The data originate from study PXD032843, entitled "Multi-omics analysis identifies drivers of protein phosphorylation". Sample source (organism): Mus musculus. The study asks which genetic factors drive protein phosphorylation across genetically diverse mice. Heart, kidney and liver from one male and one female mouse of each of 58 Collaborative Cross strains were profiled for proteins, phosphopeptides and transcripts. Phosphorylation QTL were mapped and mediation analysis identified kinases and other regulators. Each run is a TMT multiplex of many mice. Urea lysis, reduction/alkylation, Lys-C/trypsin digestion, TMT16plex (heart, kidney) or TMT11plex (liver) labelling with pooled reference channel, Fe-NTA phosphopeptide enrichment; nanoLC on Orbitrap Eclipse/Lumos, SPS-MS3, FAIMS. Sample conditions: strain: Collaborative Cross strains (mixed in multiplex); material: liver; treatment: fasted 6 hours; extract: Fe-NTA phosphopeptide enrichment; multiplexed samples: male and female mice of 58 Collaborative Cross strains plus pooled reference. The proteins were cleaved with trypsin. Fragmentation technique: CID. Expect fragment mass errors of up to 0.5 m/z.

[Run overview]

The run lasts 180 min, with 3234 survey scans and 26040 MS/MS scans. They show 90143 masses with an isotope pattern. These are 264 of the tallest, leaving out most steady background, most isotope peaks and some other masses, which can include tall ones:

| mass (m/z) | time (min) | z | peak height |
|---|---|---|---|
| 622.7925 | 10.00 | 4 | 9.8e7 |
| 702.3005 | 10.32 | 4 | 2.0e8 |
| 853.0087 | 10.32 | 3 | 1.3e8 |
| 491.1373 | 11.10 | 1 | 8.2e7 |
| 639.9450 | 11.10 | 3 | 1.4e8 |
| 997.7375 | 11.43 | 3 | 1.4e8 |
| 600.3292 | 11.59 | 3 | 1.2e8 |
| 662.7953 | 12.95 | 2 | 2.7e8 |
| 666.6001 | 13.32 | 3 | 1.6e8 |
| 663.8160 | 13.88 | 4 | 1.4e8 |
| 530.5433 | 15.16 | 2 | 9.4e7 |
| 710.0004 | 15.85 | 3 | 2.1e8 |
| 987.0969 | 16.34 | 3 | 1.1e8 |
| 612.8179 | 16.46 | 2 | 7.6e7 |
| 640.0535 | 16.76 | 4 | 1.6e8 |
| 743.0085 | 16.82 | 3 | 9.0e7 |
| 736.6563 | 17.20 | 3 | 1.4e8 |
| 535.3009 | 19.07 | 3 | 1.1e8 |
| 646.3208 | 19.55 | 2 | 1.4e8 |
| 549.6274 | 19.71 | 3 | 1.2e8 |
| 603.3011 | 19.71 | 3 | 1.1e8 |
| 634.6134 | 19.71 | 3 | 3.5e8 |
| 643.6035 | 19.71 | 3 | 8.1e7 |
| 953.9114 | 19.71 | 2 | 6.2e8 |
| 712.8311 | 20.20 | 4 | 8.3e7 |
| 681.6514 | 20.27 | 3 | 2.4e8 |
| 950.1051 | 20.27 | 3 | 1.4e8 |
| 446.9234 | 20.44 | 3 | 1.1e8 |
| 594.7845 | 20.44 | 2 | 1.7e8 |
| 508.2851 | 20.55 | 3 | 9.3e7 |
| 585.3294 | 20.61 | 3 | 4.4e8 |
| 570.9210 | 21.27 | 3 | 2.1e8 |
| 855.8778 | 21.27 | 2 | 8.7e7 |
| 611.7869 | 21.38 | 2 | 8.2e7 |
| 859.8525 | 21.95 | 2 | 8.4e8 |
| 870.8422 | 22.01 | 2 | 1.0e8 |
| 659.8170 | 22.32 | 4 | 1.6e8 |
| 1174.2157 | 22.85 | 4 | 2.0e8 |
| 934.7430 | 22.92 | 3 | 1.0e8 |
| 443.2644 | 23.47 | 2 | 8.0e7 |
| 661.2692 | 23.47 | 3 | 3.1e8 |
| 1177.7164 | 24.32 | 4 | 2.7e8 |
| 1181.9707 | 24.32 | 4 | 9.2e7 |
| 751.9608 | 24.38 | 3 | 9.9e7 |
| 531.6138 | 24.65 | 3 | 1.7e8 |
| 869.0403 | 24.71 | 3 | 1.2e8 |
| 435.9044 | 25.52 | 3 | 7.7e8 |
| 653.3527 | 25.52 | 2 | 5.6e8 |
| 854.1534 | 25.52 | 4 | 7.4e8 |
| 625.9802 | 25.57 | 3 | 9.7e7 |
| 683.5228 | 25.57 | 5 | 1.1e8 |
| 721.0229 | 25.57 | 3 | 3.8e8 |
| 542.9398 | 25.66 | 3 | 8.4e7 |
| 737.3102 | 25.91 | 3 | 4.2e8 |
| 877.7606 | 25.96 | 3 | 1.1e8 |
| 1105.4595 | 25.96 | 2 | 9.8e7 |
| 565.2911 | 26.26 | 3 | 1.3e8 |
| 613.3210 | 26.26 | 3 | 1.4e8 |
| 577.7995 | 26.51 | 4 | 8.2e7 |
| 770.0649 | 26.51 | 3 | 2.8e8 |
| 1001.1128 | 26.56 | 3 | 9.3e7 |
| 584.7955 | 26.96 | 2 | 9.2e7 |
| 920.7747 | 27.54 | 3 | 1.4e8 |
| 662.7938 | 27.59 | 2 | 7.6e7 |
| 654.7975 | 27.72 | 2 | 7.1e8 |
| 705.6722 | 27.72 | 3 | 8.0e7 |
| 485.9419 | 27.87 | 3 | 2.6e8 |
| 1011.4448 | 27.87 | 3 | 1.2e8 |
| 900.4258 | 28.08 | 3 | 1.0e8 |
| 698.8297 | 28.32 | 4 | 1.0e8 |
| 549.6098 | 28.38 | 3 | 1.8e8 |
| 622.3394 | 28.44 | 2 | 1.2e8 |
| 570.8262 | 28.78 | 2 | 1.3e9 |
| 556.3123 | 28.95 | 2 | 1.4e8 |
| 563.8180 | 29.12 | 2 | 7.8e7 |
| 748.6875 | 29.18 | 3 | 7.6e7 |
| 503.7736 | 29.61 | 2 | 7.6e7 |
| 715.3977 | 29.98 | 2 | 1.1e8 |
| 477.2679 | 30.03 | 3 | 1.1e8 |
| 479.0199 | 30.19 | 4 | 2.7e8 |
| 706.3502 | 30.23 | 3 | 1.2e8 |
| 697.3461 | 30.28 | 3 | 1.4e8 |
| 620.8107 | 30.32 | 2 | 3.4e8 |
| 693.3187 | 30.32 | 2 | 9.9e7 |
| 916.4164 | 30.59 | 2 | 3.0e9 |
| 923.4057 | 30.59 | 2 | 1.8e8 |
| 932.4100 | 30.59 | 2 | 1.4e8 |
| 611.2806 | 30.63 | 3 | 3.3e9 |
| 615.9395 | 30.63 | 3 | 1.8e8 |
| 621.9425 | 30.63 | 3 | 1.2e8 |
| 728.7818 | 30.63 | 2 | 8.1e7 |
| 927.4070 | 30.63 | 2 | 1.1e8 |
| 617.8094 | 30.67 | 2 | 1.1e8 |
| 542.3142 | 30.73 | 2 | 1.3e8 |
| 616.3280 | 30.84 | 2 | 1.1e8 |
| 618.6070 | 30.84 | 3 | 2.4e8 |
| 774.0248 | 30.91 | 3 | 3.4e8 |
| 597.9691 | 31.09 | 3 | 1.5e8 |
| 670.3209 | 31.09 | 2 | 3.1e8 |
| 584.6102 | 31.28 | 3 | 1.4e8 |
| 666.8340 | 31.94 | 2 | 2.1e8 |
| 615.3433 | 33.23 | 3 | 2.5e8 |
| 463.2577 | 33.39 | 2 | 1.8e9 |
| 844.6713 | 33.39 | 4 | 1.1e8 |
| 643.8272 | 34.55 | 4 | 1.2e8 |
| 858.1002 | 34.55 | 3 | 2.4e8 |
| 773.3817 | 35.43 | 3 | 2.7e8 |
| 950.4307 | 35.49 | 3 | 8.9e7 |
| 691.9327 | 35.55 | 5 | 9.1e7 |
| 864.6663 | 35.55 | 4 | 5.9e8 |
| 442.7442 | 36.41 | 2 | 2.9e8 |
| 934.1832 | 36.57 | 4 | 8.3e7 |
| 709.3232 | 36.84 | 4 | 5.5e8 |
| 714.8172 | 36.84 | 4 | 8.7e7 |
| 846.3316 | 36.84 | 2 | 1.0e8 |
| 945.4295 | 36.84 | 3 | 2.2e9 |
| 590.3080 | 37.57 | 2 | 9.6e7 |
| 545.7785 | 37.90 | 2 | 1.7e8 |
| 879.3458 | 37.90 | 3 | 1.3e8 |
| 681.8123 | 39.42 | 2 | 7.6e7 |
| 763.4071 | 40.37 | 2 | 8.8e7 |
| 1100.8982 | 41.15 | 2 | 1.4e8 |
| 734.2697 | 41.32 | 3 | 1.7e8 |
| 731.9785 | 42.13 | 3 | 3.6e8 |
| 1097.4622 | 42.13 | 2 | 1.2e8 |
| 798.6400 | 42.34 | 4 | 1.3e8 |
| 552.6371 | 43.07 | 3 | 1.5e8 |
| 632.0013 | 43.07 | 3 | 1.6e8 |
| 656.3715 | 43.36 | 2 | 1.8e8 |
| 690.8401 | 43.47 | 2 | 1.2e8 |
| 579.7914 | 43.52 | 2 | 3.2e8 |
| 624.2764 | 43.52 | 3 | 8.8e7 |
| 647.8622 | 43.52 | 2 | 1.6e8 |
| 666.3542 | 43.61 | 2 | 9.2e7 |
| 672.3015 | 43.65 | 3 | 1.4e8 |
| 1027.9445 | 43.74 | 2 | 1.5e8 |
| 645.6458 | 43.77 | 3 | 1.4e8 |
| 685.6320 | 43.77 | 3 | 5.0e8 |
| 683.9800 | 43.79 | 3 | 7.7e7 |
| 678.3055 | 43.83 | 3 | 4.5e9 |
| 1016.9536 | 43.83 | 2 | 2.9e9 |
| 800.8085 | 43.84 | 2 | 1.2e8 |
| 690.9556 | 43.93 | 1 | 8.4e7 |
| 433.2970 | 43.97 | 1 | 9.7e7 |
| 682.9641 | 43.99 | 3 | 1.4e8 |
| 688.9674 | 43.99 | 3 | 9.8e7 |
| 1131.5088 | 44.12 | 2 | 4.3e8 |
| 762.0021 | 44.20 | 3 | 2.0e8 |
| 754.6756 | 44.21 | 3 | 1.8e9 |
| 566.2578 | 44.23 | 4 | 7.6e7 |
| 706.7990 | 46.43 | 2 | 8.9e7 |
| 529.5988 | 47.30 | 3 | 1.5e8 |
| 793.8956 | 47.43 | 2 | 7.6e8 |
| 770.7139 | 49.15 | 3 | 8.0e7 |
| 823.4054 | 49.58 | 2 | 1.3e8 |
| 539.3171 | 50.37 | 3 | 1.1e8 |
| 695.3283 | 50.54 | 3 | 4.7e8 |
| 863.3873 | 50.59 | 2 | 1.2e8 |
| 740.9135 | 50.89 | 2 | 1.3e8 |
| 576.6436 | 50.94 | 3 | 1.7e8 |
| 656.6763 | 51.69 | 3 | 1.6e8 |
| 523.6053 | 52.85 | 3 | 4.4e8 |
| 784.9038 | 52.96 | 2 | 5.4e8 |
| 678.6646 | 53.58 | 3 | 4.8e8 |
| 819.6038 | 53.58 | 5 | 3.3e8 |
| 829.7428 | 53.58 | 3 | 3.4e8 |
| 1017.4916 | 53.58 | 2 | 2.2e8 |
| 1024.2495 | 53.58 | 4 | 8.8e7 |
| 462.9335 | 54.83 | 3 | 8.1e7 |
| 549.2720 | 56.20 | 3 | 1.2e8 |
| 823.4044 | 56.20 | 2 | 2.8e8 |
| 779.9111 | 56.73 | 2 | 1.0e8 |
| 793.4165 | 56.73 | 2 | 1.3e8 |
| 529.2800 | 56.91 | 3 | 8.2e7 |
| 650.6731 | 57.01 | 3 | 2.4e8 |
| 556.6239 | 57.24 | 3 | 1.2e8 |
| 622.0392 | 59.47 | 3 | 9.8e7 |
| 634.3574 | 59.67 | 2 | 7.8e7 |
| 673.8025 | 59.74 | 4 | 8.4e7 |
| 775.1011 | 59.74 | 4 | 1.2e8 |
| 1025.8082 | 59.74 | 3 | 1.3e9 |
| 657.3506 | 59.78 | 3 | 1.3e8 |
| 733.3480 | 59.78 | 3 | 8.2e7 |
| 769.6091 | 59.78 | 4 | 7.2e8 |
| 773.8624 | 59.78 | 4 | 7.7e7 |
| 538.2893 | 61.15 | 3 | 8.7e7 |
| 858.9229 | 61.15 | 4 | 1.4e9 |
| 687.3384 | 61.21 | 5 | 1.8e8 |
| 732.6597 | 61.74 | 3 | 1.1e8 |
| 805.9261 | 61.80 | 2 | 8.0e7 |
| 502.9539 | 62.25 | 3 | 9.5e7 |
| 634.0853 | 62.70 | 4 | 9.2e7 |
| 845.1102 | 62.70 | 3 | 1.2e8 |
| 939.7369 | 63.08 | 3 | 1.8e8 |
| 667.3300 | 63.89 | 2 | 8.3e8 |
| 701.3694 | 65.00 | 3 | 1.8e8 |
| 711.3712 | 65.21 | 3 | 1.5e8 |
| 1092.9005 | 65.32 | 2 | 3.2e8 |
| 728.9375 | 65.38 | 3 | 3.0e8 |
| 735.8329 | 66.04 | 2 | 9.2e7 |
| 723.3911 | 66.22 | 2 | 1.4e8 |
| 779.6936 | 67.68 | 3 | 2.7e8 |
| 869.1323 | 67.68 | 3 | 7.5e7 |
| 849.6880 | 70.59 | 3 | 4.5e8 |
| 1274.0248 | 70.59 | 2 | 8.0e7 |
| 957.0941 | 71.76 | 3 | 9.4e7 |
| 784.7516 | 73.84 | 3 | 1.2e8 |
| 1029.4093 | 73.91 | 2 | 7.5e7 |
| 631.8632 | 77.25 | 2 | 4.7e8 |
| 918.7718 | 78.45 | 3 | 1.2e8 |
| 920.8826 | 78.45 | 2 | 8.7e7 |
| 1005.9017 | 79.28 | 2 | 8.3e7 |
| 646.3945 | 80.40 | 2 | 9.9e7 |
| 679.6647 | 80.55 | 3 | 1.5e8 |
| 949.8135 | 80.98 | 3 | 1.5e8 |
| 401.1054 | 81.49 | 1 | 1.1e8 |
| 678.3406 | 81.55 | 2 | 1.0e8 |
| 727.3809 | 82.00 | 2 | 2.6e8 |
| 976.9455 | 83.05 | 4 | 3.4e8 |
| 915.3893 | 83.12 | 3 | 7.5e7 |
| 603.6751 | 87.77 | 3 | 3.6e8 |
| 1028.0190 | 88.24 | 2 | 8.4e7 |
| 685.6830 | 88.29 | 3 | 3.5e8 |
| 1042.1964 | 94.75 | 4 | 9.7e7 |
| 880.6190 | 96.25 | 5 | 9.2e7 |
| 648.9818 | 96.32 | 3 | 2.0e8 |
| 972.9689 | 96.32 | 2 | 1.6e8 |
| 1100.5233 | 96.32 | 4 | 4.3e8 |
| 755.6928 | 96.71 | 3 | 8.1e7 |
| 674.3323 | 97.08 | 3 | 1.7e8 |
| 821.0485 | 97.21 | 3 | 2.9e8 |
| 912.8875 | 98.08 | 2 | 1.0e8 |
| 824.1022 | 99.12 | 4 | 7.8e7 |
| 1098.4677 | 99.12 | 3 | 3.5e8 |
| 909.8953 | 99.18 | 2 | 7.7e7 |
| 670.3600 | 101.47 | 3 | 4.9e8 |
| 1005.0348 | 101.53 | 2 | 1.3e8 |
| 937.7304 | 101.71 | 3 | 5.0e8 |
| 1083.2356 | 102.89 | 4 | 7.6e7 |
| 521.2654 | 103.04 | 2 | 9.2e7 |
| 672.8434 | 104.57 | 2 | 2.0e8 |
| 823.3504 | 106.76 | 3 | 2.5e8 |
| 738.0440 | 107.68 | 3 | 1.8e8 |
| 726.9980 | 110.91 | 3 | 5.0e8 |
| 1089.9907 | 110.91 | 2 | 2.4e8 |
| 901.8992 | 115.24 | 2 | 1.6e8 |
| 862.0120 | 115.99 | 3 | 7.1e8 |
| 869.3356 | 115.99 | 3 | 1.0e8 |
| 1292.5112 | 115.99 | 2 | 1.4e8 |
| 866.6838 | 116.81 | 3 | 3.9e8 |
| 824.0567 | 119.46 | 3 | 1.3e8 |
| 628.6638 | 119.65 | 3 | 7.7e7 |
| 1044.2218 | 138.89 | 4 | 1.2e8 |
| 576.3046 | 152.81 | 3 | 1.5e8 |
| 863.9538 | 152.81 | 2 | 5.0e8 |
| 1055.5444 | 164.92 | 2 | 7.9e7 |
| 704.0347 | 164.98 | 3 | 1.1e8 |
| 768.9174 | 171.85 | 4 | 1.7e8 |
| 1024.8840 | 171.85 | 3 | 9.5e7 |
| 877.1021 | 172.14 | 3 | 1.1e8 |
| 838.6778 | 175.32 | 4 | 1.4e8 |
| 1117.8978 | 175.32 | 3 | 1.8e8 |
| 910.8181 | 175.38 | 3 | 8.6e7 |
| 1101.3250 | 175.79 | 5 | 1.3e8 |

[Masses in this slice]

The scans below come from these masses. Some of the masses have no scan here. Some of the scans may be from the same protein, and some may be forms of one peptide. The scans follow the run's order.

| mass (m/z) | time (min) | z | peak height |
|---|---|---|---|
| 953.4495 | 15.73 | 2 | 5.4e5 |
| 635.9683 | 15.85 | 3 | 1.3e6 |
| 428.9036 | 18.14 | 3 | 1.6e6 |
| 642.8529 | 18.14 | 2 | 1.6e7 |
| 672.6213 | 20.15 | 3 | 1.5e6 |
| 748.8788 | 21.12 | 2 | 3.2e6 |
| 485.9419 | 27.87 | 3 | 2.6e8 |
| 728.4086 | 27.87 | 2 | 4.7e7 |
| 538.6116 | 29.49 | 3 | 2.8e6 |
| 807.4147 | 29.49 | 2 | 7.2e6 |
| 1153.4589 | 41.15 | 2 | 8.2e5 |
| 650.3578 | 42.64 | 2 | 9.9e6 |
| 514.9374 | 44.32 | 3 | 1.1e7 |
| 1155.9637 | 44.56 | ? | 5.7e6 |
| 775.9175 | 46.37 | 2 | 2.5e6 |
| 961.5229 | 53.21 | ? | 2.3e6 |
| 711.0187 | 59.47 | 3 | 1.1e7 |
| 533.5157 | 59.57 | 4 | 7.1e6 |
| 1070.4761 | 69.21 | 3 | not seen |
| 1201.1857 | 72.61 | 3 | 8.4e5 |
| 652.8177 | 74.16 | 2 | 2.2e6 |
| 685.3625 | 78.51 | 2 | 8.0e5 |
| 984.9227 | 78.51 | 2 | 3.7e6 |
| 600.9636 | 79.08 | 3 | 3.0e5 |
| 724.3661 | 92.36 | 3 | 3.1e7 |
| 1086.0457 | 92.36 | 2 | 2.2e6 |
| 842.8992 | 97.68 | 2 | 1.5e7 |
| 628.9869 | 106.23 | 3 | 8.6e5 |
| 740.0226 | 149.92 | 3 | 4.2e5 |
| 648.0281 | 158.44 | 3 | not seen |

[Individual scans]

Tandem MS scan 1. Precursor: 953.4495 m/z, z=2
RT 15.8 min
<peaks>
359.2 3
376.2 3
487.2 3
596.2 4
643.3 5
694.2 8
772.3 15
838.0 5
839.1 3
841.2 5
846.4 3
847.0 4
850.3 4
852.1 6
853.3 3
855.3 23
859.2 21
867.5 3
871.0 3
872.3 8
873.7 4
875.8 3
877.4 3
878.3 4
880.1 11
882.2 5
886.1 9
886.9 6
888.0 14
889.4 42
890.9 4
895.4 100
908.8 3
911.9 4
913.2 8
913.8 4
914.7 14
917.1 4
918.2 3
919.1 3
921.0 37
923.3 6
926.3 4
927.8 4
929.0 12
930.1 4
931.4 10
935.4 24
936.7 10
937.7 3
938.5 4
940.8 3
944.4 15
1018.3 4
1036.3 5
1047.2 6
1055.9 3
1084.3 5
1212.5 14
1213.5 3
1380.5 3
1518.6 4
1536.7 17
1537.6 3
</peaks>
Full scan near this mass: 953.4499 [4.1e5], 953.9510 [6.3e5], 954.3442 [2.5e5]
Ions assigned: 359.2 -> b1; 487.2 -> b2; 596.2 -> y6-H3PO4; 643.3 -> b4; 694.2 -> y6; 772.3 -> b5; 841.2 -> b6-H2O; 859.2 -> b6; 938.5 -> b7-H2O; 944.4 -> precursor-H2O^2; 1036.3 -> y11-H3PO4; 1084.3 -> b9; 1212.5 -> b10; 1213.5 -> b10 13C; 1380.5 -> b12; 1536.7 -> b14-H3PO4; 1537.6 -> b14-H3PO4 13C
Match: [TMT6plex]-EQGVESPGAQPASS[Phospho]PR, 85% or [TMT6plex]-EQGVESPGAQPAS[Phospho]SPR, 10%

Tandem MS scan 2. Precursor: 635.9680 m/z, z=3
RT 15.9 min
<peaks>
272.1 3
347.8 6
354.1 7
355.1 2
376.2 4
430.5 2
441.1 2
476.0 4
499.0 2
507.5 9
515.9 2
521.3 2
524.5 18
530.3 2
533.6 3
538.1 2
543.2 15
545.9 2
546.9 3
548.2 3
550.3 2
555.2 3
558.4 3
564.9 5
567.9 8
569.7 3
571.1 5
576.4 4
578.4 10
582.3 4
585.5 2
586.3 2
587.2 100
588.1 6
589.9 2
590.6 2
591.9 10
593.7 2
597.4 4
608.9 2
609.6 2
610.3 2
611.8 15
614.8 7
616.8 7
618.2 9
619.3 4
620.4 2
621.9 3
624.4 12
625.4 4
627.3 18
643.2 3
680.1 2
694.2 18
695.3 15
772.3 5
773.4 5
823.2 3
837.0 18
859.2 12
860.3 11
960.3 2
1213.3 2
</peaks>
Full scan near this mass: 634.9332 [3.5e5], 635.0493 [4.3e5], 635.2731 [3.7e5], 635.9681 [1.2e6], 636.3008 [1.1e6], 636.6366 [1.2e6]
Same neutral mass as scan 1, in a different charge state and at about the same time. The peaks in common include that scan's b4, b5, b6 and y6.
Ions assigned: 272.1 -> y2; 507.5 -> b8^2; 524.5 -> y10^2; 543.2 -> b9^2; 643.2 -> b4; 694.2 -> y6; 772.3 -> b5; 859.2 -> b6
Match: [TMT6plex]-EQGVESPGAQPASS[Phospho]PR, 75% or [TMT6plex]-EQGVESPGAQPAS[Phospho]SPR, 15%

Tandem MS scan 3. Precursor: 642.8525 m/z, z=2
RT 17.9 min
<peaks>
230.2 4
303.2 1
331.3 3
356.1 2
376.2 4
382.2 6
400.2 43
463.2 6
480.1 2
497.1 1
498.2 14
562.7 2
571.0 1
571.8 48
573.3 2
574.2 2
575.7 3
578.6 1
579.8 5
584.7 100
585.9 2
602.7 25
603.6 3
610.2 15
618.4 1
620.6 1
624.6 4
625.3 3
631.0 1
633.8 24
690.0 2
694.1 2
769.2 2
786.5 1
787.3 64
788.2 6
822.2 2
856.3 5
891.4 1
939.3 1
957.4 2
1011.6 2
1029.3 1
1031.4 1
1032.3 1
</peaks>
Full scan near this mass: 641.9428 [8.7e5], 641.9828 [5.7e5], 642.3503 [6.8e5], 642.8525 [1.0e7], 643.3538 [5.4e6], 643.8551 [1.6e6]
Ions assigned: 331.3 -> b1; 376.2 -> y1; 400.2 -> b2-H3PO4; 463.2 -> y2; 497.1 -> b3-H3PO4; 498.2 -> b2; 633.8 -> precursor-H2O^2; 694.1 -> b4; 769.2 -> y5-H2O; 787.3 -> y5; 788.2 -> y5 13C; 822.2 -> b5; 856.3 -> y6-H3PO4
Match: [TMT6plex]-TS[Phospho]PVQSK[TMT6plex], 99%

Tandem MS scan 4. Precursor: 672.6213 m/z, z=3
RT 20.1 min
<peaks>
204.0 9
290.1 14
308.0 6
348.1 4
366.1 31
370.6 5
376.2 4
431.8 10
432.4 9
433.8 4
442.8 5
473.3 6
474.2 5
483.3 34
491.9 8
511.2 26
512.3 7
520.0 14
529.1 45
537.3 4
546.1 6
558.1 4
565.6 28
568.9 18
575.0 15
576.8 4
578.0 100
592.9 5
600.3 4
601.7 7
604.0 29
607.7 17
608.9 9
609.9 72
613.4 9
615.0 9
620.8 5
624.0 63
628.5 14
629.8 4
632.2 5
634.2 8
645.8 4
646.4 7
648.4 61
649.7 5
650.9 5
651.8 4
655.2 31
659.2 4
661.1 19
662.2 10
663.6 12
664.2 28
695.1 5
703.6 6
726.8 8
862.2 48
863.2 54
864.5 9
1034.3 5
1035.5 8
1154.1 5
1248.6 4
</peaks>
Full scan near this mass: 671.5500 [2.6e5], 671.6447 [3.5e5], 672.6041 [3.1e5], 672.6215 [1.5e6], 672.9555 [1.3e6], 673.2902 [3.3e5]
Ions assigned: 370.6 -> b5-H3PO4^2; 431.8 -> y7^2; 442.8 -> b7-H3PO4^2; 483.3 -> a3; 491.9 -> b7^2; 511.2 -> b3; 512.3 -> b3 13C; 520.0 -> b8^2; 529.1 -> b9-H3PO4^2; 568.9 -> b9-H2O^2; 578.0 -> b9^2; 664.2 -> y12-H2O^2; 726.8 -> b12^2; 862.2 -> y7; 1034.3 -> y9
Match: [TMT6plex]-GSHC[Carbamidomethyl]S[Phospho]GSGDPAEYNLR, 50% or [TMT6plex]-GSHC[Carbamidomethyl]SGS[Phospho]GDPAEYNLR, 30% or [TMT6plex]-GS[Phospho]HC[Carbamidomethyl]SGSGDPAEYNLR, 20%

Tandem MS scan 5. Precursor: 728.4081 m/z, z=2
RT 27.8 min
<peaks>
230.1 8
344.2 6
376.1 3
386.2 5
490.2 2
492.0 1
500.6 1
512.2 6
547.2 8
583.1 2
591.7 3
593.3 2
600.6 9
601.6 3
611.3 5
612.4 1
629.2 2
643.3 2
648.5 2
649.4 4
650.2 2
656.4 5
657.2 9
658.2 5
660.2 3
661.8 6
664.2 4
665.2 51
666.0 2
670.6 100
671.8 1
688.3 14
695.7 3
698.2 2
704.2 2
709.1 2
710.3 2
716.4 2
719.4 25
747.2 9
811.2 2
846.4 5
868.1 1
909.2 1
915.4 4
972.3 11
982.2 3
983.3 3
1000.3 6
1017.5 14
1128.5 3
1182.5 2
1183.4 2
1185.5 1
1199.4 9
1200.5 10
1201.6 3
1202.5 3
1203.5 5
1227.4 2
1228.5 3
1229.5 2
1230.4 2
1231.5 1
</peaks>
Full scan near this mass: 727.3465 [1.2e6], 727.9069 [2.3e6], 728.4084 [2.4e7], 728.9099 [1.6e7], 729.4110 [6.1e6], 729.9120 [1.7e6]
Ions assigned: 376.1 -> y1; 386.2 -> b1; 490.2 -> y2; 512.2 -> b3-H3PO4; 547.2 -> y3; 611.3 -> b4-H3PO4; 612.4 -> b4-H3PO4 13C; 660.2 -> y4; 698.2 -> b5-H3PO4; 719.4 -> precursor-H2O^2; 747.2 -> y5; 811.2 -> b6-H3PO4; 846.4 -> y6; 915.4 -> y7-H3PO4; 972.3 -> y8-H3PO4; 982.2 -> b8-H3PO4; 983.3 -> b8-H3PO4 13C
Match: [TMT6plex]-RGS[Phospho]VSLGNK[TMT6plex], 98%

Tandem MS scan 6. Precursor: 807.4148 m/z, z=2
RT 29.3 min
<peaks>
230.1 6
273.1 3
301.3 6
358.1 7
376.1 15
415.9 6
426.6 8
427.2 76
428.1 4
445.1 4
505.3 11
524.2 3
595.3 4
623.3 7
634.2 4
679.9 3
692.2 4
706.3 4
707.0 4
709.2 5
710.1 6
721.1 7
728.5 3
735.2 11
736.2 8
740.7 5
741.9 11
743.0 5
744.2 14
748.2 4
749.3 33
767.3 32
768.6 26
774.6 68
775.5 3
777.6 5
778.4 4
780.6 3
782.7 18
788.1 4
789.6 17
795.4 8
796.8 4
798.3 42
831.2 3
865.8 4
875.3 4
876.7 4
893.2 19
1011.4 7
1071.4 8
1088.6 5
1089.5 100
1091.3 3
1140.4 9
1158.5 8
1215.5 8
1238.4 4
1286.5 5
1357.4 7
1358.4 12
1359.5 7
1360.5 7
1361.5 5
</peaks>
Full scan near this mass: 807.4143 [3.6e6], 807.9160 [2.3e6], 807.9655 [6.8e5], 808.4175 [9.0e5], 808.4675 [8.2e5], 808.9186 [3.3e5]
Ions assigned: 273.1 -> a1; 301.3 -> b1; 376.1 -> y1; 427.2 -> b3-H3PO4; 428.1 -> b3-H3PO4 13C; 505.3 -> y2; 524.2 -> b4-H3PO4; 623.3 -> b5-H3PO4; 634.2 -> y3; 710.1 -> b6-H3PO4; 721.1 -> b5; 735.2 -> y4; 798.3 -> precursor-H2O^2; 875.3 -> y6-H2O; 893.2 -> y6; 1011.4 -> b9-H3PO4; 1071.4 -> y8-H2O; 1089.5 -> y8; 1091.3 -> b9-H2O; 1140.4 -> b10-H3PO4; 1158.5 -> y9-H3PO4; 1215.5 -> y10-H3PO4
Match: [TMT6plex]-AGS[Phospho]PVSATEEK[TMT6plex], 90%

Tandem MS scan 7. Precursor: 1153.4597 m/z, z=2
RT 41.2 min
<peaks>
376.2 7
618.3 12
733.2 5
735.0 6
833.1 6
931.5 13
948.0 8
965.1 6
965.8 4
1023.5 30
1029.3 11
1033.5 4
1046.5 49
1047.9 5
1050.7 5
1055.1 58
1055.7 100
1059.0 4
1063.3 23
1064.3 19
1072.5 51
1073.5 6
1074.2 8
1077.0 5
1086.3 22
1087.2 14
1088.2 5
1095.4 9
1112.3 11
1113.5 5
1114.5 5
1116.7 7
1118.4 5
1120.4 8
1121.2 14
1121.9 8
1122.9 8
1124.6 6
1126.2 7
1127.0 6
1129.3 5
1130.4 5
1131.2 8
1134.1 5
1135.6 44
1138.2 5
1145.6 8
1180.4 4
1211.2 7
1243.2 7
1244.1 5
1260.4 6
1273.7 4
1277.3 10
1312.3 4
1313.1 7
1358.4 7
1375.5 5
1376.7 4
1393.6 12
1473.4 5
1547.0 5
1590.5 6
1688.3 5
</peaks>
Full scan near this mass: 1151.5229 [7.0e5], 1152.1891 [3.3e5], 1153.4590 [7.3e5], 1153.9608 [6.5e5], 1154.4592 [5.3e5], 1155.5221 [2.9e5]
Ions assigned: 376.2 -> y1; 618.3 -> y3; 733.2 -> y4; 833.1 -> b5; 931.5 -> y6-H3PO4; 1029.3 -> y6; 1046.5 -> y7-H3PO4; 1063.3 -> b7; 1145.6 -> y8-H3PO4; 1260.4 -> y9-H3PO4; 1277.3 -> b9; 1358.4 -> y9; 1375.5 -> y10-H3PO4; 1473.4 -> y10; 1590.5 -> b12-H3PO4; 1688.3 -> b12
Match: [TMT6plex]-SS[Phospho]M[Oxidation]SDDDVDS[Phospho]EDELK[TMT6plex], 35% or [TMT6plex]-S[Phospho]SM[Oxidation]SDDDVDS[Phospho]EDELK[TMT6plex], 30% or [TMT6plex]-SSM[Oxidation]S[Phospho]DDDVDS[Phospho]EDELK[TMT6plex], 30%

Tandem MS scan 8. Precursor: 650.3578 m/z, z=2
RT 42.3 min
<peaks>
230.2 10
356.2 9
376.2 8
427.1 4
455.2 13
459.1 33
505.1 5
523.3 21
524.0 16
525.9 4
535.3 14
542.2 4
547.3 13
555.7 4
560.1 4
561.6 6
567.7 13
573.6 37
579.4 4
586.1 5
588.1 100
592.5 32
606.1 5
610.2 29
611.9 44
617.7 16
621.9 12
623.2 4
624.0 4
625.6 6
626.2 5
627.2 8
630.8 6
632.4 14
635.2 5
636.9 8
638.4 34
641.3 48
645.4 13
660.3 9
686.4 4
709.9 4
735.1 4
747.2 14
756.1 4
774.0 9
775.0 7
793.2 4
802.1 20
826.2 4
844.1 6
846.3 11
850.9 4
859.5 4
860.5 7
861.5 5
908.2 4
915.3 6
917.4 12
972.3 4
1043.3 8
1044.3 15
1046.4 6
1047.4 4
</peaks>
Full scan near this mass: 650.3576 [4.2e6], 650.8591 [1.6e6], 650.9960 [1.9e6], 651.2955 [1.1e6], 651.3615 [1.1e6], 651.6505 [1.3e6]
Against scan 5, the neutral mass is about 156.10 Da lighter. Shared peaks include that scan's y1, y3, y4, y5 and y6.
Ions assigned: 356.2 -> b2-H3PO4; 376.2 -> y1; 455.2 -> b3-H3PO4; 542.2 -> b4-H3PO4; 547.3 -> y3; 641.3 -> precursor-H2O^2; 660.3 -> y4; 735.1 -> b5-H2O; 747.2 -> y5; 826.2 -> b7-H3PO4; 846.3 -> y6; 915.3 -> y7-H3PO4
Match: [TMT6plex]-GS[Phospho]VSLGNK[TMT6plex], 95%

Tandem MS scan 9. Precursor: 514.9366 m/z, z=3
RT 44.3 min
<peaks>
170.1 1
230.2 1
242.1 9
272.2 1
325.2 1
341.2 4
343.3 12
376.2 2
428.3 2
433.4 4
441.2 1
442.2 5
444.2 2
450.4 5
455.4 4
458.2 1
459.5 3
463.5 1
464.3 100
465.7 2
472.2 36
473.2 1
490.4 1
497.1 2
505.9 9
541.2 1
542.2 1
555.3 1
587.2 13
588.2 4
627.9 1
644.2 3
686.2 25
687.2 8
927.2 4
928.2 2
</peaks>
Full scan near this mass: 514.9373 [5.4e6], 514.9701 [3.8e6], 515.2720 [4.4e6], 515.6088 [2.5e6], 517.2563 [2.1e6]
Ions assigned: none
Match: none found

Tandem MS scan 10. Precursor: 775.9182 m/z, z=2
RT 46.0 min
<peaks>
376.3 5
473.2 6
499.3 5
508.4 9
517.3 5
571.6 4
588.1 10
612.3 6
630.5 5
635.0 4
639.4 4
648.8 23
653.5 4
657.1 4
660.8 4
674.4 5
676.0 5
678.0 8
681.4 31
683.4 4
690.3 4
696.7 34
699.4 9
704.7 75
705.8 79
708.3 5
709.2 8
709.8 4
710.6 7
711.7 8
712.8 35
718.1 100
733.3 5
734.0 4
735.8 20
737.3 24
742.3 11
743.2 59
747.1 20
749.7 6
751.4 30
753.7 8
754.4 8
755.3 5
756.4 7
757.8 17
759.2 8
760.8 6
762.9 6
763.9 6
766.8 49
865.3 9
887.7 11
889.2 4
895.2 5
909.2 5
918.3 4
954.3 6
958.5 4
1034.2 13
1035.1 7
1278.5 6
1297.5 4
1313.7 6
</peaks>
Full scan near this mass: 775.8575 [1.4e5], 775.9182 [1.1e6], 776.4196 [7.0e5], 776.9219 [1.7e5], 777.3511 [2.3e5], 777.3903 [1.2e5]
Ions assigned: 499.3 -> b2; 588.1 -> y5; 612.3 -> b3; 681.4 -> b4-H2O; 699.4 -> b4; 737.3 -> y6-H2O; 754.4 -> y7-H3PO4; 766.8 -> precursor-H2O^2; 865.3 -> b6-H3PO4
Match: [TMT6plex]-LRLSPS[Phospho]PTSQR, 75% or [TMT6plex]-LRLS[Phospho]PSPTSQR, 10% or [TMT6plex]-LRLSPSPTS[Phospho]QR, 10% or [TMT6plex]-LRLSPSPT[Phospho]SQR, 5%

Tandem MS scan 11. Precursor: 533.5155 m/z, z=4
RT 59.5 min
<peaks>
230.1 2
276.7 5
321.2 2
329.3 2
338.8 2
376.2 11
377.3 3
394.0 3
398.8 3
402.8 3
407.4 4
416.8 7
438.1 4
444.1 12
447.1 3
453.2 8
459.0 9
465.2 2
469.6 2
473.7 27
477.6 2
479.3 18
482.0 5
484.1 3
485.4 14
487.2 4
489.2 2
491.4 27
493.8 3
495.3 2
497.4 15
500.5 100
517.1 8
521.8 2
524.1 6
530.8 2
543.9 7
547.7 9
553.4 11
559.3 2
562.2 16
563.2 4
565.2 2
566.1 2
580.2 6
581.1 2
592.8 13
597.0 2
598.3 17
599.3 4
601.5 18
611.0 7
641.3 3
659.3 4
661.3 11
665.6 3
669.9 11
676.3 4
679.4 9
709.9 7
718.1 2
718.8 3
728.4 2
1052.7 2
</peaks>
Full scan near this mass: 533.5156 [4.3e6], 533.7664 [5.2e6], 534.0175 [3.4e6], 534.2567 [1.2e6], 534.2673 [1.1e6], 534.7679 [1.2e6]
Ions assigned: 329.3 -> b1; 376.2 -> y1; 377.3 -> y1 13C; 416.8 -> b6-H3PO4^2; 485.4 -> b3-H3PO4; 491.4 -> b11-H3PO4^3; 530.8 -> b8-H3PO4^2; 543.9 -> y7^2; 553.4 -> b13-H3PO4^3; 562.2 -> y3; 563.2 -> y3 13C; 598.3 -> b4-H3PO4; 599.3 -> b4-H3PO4 13C; 601.5 -> y8^2; 611.0 -> b9-H3PO4^2; 669.9 -> y9^2; 676.3 -> y4; 679.4 -> b10-H3PO4^2
Match: [TMT6plex]-VS[Phospho]SIPHDLC[Carbamidomethyl]HNGEK[TMT6plex], 55% or [TMT6plex]-VSS[Phospho]IPHDLC[Carbamidomethyl]HNGEK[TMT6plex], 45%

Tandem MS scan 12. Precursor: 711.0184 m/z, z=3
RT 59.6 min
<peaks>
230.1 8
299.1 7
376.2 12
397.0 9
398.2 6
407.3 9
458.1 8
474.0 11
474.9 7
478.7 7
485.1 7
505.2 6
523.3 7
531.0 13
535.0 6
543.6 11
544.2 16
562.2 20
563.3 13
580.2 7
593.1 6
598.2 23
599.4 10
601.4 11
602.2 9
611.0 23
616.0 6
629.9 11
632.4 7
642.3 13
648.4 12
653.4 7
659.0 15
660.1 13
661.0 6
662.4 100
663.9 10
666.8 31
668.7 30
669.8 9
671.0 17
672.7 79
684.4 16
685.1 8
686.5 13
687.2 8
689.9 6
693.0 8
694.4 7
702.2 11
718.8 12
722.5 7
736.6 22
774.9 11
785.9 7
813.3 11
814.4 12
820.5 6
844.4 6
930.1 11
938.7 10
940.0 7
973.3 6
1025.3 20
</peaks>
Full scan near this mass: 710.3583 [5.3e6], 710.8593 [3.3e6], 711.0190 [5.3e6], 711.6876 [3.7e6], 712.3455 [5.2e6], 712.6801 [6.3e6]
Ions assigned: 376.2 -> y1; 407.3 -> y5^2; 485.1 -> b3-H3PO4; 505.2 -> y2; 523.3 -> b7^2; 531.0 -> b8-H3PO4^2; 543.6 -> y7^2; 562.2 -> y3; 598.2 -> b4-H3PO4; 599.4 -> b4-H3PO4 13C; 601.4 -> y8^2; 611.0 -> b9-H3PO4^2; 736.6 -> b11-H3PO4^2; 774.9 -> y11^2; 813.3 -> y5; 973.3 -> y6
Match: [TMT6plex]-VS[Phospho]SIPHDLC[Carbamidomethyl]HNGEK[TMT6plex], 50% or [TMT6plex]-VSS[Phospho]IPHDLC[Carbamidomethyl]HNGEK[TMT6plex], 45%

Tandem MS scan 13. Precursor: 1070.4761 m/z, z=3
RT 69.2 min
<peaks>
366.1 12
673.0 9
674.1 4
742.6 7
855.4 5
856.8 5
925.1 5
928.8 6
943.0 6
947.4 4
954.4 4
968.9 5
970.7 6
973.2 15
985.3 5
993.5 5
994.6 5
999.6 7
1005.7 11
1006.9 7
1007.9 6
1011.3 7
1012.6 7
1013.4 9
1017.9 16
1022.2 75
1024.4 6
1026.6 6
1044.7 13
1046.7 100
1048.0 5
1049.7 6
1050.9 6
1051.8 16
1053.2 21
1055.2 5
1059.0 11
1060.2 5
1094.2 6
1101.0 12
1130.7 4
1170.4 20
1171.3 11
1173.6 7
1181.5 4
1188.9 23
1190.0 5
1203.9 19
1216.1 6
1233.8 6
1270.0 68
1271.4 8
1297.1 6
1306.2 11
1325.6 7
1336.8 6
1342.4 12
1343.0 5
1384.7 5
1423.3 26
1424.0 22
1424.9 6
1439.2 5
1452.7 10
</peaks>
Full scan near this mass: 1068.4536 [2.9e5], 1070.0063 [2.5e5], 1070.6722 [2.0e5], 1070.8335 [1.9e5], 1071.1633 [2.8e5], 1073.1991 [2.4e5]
Ions assigned: none
Match: unassigned

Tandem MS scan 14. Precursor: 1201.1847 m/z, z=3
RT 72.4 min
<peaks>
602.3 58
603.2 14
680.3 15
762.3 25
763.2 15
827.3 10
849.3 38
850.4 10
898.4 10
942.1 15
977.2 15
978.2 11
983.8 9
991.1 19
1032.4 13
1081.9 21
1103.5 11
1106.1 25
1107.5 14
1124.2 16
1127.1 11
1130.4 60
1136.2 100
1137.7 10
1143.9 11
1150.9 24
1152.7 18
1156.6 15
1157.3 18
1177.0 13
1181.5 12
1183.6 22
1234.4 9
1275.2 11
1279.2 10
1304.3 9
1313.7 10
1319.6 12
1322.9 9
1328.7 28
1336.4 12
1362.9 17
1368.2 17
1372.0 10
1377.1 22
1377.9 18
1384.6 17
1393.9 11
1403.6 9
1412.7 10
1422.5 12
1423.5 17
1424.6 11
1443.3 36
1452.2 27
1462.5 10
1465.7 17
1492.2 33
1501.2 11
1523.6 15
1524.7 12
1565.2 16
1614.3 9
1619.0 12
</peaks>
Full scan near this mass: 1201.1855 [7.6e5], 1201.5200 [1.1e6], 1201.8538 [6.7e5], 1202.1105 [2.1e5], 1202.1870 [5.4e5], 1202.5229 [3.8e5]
Ions assigned: 602.3 -> y3; 603.2 -> y3 13C; 680.3 -> b4; 762.3 -> y4; 763.2 -> y4 13C; 827.3 -> b5; 849.3 -> y5; 850.4 -> y5 13C; 898.4 -> b6; 942.1 -> y14^2; 977.2 -> y6; 978.2 -> y6 13C; 1234.4 -> y8; 1377.1 -> b21^2; 1422.5 -> y10; 1423.5 -> b10; 1424.6 -> b10 13C; 1523.6 -> y11; 1524.7 -> y11 13C
Match: [TMT6plex]-THIVFAS[Phospho]DNES[Phospho]ETEETSTQEQSC[Carbamidomethyl]PEK[TMT6plex], 25% or [TMT6plex]-THIVFAS[Phospho]DNESET[Phospho]EETSTQEQSC[Carbamidomethyl]PEK[TMT6plex], 20% or [TMT6plex]-THIVFASDNES[Phospho]ET[Phospho]EETSTQEQSC[Carbamidomethyl]PEK[TMT6plex], 15% or [TMT6plex]-THIVFAS[Phospho]DNESETEET[Phospho]STQEQSC[Carbamidomethyl]PEK[TMT6plex], 5%

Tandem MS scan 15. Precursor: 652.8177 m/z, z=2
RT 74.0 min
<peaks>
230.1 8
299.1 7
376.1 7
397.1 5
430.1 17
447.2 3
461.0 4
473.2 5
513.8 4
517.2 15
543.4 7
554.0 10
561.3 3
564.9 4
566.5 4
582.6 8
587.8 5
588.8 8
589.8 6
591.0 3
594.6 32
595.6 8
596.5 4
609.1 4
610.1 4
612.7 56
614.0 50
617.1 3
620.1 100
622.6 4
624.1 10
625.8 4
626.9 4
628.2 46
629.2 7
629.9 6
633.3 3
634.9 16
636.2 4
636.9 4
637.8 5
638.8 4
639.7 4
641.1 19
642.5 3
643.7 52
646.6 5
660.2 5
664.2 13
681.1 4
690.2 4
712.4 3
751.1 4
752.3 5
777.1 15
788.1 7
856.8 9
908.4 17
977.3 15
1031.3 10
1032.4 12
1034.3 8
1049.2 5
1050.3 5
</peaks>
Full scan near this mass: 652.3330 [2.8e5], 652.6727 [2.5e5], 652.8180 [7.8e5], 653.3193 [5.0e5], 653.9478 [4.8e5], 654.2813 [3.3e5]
Ions assigned: 397.1 -> b1; 430.1 -> y4 or b2-H3PO4; 517.2 -> y5; 543.4 -> b3-H3PO4; 641.1 -> b3; 643.7 -> precursor-H2O^2; 664.2 -> y6; 690.2 -> b4-H3PO4; 908.4 -> y8; 1032.4 -> b8-H3PO4
Match: [TMT6plex]-S[Phospho]MIFSPASR, 99%

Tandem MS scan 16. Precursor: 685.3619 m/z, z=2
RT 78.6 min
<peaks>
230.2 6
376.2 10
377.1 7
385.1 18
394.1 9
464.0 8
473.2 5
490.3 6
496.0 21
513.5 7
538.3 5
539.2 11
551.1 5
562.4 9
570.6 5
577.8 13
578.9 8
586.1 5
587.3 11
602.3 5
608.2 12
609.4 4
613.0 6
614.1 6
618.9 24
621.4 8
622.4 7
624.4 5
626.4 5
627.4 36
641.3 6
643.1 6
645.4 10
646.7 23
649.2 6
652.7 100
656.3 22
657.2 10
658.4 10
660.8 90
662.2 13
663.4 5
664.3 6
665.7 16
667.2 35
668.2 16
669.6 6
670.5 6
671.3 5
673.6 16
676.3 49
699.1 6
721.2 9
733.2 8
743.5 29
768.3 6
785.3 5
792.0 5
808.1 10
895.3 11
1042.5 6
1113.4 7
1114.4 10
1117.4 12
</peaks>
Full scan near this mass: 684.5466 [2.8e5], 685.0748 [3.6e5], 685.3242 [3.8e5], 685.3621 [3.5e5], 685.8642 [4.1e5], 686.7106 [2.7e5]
Ions assigned: none
Match: no peptide assigned

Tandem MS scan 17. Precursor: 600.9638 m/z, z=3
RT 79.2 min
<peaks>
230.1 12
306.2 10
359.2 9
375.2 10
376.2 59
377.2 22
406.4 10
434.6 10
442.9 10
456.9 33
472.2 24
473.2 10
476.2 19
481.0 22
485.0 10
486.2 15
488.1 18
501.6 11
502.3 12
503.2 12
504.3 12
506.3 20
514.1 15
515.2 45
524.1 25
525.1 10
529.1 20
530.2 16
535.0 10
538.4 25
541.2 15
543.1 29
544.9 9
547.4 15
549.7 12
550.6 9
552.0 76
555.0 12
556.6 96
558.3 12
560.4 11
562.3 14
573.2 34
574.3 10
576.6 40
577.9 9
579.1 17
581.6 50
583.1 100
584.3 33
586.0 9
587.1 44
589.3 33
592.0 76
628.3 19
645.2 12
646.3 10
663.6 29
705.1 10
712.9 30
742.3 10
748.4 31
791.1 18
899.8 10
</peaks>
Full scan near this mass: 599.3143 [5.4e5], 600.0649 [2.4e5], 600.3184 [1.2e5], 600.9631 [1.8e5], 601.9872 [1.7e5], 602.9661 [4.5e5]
Ions assigned: 306.2 -> y2; 456.9 -> b7-H3PO4^2; 476.2 -> y4; 515.2 -> b3; 538.4 -> y10-H3PO4^2; 587.1 -> y10^2; 628.3 -> b4; 712.9 -> b11^2; 748.4 -> b12^2
Match: [TMT6plex]-TALINS[Phospho]TGEEVAMR, 75% or [TMT6plex]-TALINST[Phospho]GEEVAMR, 20%

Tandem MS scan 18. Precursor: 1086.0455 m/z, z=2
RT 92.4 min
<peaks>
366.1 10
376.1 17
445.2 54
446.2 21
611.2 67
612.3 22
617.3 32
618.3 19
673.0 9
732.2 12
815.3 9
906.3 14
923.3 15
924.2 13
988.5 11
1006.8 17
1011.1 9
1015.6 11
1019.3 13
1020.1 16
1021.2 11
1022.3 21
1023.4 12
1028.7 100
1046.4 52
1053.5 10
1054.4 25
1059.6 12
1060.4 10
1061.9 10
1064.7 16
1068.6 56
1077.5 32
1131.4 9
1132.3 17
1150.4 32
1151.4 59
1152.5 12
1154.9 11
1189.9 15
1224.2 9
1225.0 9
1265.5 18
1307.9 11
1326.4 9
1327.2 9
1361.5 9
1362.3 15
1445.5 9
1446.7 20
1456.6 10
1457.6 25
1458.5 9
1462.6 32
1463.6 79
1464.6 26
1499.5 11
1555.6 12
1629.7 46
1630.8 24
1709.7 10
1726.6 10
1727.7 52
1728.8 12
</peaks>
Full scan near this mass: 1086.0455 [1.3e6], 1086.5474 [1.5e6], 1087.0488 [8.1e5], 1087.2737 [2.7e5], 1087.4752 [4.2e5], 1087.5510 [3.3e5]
Ions assigned: 376.1 -> y1; 445.2 -> b2; 446.2 -> b2 13C; 611.2 -> b4-H3PO4; 612.3 -> b4-H3PO4 13C; 617.3 -> y3; 732.2 -> y4 or y11^2; 815.3 -> y12^2 or y13-H3PO4^2; 906.3 -> y6; 923.3 -> b7-H3PO4; 1053.5 -> y7; 1150.4 -> y8; 1265.5 -> b9; 1456.6 -> b12-H3PO4; 1462.6 -> y11; 1629.7 -> y12; 1630.8 -> y12 13C; 1709.7 -> y13-NH3; 1726.6 -> y13
Match: [TMT6plex]-TNPS[Phospho]PTNPFSSDLQK[TMT6plex], 85% or [TMT6plex]-TNPSPT[Phospho]NPFSSDLQK[TMT6plex], 15%

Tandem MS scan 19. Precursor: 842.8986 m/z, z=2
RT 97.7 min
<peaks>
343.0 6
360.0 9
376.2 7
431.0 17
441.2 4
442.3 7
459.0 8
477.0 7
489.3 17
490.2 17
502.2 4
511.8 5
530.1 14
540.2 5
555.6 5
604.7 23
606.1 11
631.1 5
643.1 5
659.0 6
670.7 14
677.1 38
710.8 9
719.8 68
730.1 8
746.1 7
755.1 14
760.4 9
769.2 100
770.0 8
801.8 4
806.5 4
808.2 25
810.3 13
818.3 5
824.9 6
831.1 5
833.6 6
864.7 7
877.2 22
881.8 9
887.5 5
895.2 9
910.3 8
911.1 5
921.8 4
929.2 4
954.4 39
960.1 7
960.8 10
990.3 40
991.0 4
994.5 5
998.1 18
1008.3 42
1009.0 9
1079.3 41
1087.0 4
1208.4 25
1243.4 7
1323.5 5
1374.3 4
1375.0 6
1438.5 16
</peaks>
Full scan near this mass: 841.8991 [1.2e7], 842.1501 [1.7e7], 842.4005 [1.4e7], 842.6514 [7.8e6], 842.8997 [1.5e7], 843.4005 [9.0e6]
Ions assigned: 343.0 -> b1; 442.3 -> b2; 459.0 -> y4-H2O; 477.0 -> y4; 606.1 -> y5; 659.0 -> y6-H2O; 677.1 -> y6; 808.2 -> b5; 877.2 -> y8; 895.2 -> b6; 910.3 -> b7-H3PO4; 990.3 -> b7-H2O; 1008.3 -> b7; 1079.3 -> b8; 1208.4 -> b9; 1243.4 -> y11; 1323.5 -> b10; 1438.5 -> b11
Match: [TMT6plex]-IVS[Phospho]AQSLAEDDVE, 98%

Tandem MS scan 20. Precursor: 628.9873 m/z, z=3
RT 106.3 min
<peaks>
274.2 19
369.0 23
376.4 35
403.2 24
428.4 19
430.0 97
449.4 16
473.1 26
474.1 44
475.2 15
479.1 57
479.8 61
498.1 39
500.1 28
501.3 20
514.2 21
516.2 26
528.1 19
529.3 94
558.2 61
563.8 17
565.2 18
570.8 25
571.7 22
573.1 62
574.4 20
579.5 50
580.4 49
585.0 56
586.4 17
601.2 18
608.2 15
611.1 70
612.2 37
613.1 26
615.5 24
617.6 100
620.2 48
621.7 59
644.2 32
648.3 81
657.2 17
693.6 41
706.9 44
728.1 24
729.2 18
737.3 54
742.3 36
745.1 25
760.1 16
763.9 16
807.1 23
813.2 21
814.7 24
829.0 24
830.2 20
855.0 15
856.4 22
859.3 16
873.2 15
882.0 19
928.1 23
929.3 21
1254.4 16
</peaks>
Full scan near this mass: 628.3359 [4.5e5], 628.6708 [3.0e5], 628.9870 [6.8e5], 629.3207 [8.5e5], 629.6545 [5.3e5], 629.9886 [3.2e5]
Ions assigned: 479.1 -> b8^2; 500.1 -> y4; 514.2 -> y9^2; 529.3 -> b9^2; 563.8 -> y10^2; 579.5 -> b10^2; 693.6 -> b12^2; 728.1 -> y6 or b13-H2O^2; 737.3 -> b13^2; 807.1 -> b15-H3PO4^2; 856.4 -> b15^2
Match: [TMT6plex]-AMGAAQVVVTDLSAS[Phospho]R, 60% or [TMT6plex]-AMGAAQVVVTDLS[Phospho]ASR, 20%

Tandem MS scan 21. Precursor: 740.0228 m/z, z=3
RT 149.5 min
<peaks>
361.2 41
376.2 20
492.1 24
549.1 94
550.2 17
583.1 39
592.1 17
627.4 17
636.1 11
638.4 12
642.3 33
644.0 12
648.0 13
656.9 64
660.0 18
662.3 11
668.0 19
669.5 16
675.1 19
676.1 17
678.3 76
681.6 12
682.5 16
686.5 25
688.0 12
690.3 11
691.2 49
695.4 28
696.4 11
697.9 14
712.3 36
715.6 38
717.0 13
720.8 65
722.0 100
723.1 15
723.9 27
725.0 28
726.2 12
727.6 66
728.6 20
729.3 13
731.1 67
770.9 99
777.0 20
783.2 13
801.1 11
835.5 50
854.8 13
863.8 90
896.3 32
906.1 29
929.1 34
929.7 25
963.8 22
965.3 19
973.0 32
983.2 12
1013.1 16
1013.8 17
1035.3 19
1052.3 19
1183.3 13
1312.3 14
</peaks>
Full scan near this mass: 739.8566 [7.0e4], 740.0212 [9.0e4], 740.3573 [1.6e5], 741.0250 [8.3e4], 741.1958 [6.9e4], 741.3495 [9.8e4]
Ions assigned: 361.2 -> y3; 492.1 -> y4; 549.1 -> y5; 550.2 -> y5 13C; 583.1 -> b9-H2O^2; 592.1 -> b9^2; 656.9 -> b10^2; 678.3 -> y6; 712.3 -> b11-H2O^2; 770.9 -> b12^2; 783.2 -> b5; 835.5 -> b13^2; 854.8 -> b14-H2O^2; 863.8 -> b14^2; 896.3 -> b6; 929.1 -> b15^2; 963.8 -> b16-H2O^2; 965.3 -> b7-H2O; 973.0 -> b16^2; 983.2 -> b7; 1035.3 -> y9; 1052.3 -> b8-H2O; 1312.3 -> b10
Match: [TMT6plex]-AS[Phospho]LSDLSSLEEVEGMSVR, 45% or [TMT6plex]-ASLS[Phospho]DLSSLEEVEGMSVR, 45%

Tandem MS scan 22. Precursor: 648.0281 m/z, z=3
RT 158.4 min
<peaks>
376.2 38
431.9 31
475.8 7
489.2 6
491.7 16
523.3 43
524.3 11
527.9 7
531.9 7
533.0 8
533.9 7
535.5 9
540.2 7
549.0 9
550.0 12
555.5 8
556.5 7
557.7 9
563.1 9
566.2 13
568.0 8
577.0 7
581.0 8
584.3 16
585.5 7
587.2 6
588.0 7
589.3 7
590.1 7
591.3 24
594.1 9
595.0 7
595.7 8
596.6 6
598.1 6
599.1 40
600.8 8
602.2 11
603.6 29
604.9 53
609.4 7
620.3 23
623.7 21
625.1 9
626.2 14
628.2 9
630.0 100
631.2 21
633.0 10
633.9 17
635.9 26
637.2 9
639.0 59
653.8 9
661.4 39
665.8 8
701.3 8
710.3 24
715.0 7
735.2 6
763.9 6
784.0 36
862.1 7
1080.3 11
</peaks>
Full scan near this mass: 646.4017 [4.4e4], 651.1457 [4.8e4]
Ions assigned: 376.2 -> y1; 431.9 -> y5^2; 489.2 -> y6^2; 491.7 -> b8-H3PO4^2; 523.3 -> y2; 524.3 -> y2 13C; 533.0 -> y7^2; 540.2 -> b9-H3PO4^2; 566.2 -> b4-H2O; 584.3 -> b4; 585.5 -> b4 13C; 604.9 -> b10-H3PO4^2; 653.8 -> b10^2; 661.4 -> b11-H3PO4^2; 710.3 -> b11^2; 784.0 -> b12^2; 1080.3 -> b8
Match: [TMT6plex]-IVAAT[Phospho]LSDPELFK[TMT6plex], 65% or [TMT6plex]-IVAATLS[Phospho]DPELFK[TMT6plex], 35%

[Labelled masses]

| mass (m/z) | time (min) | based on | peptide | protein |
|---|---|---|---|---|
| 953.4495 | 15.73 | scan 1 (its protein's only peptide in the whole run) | [TMT6plex]-EQGVESPGAQPASS[Phospho]PR (site uncertain) | Txlna (rests on one peptide) |
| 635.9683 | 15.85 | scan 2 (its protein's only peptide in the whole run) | [TMT6plex]-EQGVESPGAQPASS[Phospho]PR (site uncertain) | Txlna (rests on one peptide) |
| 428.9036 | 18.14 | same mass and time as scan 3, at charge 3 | [TMT6plex]-TS[Phospho]PVQSK[TMT6plex] | Gas2 |
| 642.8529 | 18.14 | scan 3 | [TMT6plex]-TS[Phospho]PVQSK[TMT6plex] | Gas2 |
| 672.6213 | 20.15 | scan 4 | [TMT6plex]-GSHC[Carbamidomethyl]S[Phospho]GSGDPAEYNLR (site uncertain) | Lmna |
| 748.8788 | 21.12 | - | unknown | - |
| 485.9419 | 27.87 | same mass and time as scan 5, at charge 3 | [TMT6plex]-RGS[Phospho]VSLGNK[TMT6plex] | Sord |
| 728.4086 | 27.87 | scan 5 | [TMT6plex]-RGS[Phospho]VSLGNK[TMT6plex] | Sord |
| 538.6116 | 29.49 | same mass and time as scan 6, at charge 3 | [TMT6plex]-AGS[Phospho]PVSATEEK[TMT6plex] | - |
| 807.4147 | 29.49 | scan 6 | [TMT6plex]-AGS[Phospho]PVSATEEK[TMT6plex] | - |
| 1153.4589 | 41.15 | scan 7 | [TMT6plex]-SS[Phospho]M[Oxidation]SDDDVDS[Phospho]EDELK[TMT6plex] (site uncertain) | Nol8 |
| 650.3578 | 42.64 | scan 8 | [TMT6plex]-GS[Phospho]VSLGNK[TMT6plex] | Sord |
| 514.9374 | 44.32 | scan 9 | unknown | - |
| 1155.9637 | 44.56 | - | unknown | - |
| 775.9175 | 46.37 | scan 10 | [TMT6plex]-LRLSPS[Phospho]PTSQR (site uncertain) | Lmna |
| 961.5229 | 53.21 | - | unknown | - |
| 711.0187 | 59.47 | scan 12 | [TMT6plex]-VS[Phospho]SIPHDLC[Carbamidomethyl]HNGEK[TMT6plex] (site uncertain) | Stim2 |
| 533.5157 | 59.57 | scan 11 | [TMT6plex]-VS[Phospho]SIPHDLC[Carbamidomethyl]HNGEK[TMT6plex] (site uncertain) | Stim2 |
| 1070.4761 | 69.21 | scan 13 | unknown | - |
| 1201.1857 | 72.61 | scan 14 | [TMT6plex]-THIVFAS[Phospho]DNES[Phospho]ETEETSTQEQSC[Carbamidomethyl]PEK[TMT6plex] (only a guess) | Nol8, if the peptide is right |
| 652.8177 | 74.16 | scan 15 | [TMT6plex]-S[Phospho]MIFSPASR | Stim2 |
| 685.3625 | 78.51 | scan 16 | unknown | - |
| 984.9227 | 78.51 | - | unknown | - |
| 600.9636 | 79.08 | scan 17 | [TMT6plex]-TALINS[Phospho]TGEEVAMR (site uncertain) | Lmna |
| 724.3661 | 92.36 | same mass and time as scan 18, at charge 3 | [TMT6plex]-TNPS[Phospho]PTNPFSSDLQK[TMT6plex] (site uncertain) | Numb |
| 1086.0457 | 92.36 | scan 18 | [TMT6plex]-TNPS[Phospho]PTNPFSSDLQK[TMT6plex] (site uncertain) | Numb |
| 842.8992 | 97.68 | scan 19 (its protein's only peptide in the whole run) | [TMT6plex]-IVS[Phospho]AQSLAEDDVE | Tomm20 (rests on one peptide) |
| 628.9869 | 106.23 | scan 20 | [TMT6plex]-AMGAAQVVVTDLSAS[Phospho]R (site uncertain) | Sord |
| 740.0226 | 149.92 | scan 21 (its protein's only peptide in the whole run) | [TMT6plex]-AS[Phospho]LSDLSSLEEVEGMSVR (site uncertain) | Rnf34 (rests on one peptide) |
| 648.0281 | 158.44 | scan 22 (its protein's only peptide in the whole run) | [TMT6plex]-IVAAT[Phospho]LSDPELFK[TMT6plex] (site uncertain) | Got1 (rests on one peptide) |

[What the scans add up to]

- Scans 4, 10 and 17: 3 peptides of Prelamin-A/C (Lmna, P48678). These scans cover residues 387-397, 528-541 and 569-584 of its 665 residues.
- Scans 5, 8 and 20: 3 peptides of Sorbitol dehydrogenase (Sord, Q64442). These scans cover residues 167-175 and 194-209 of its 357 residues.
- Scans 11, 12 and 15: 2 peptides of Stromal interaction molecule 2 (Stim2, P83093). These scans cover residues 661-669 and 717-730 of its 746 residues.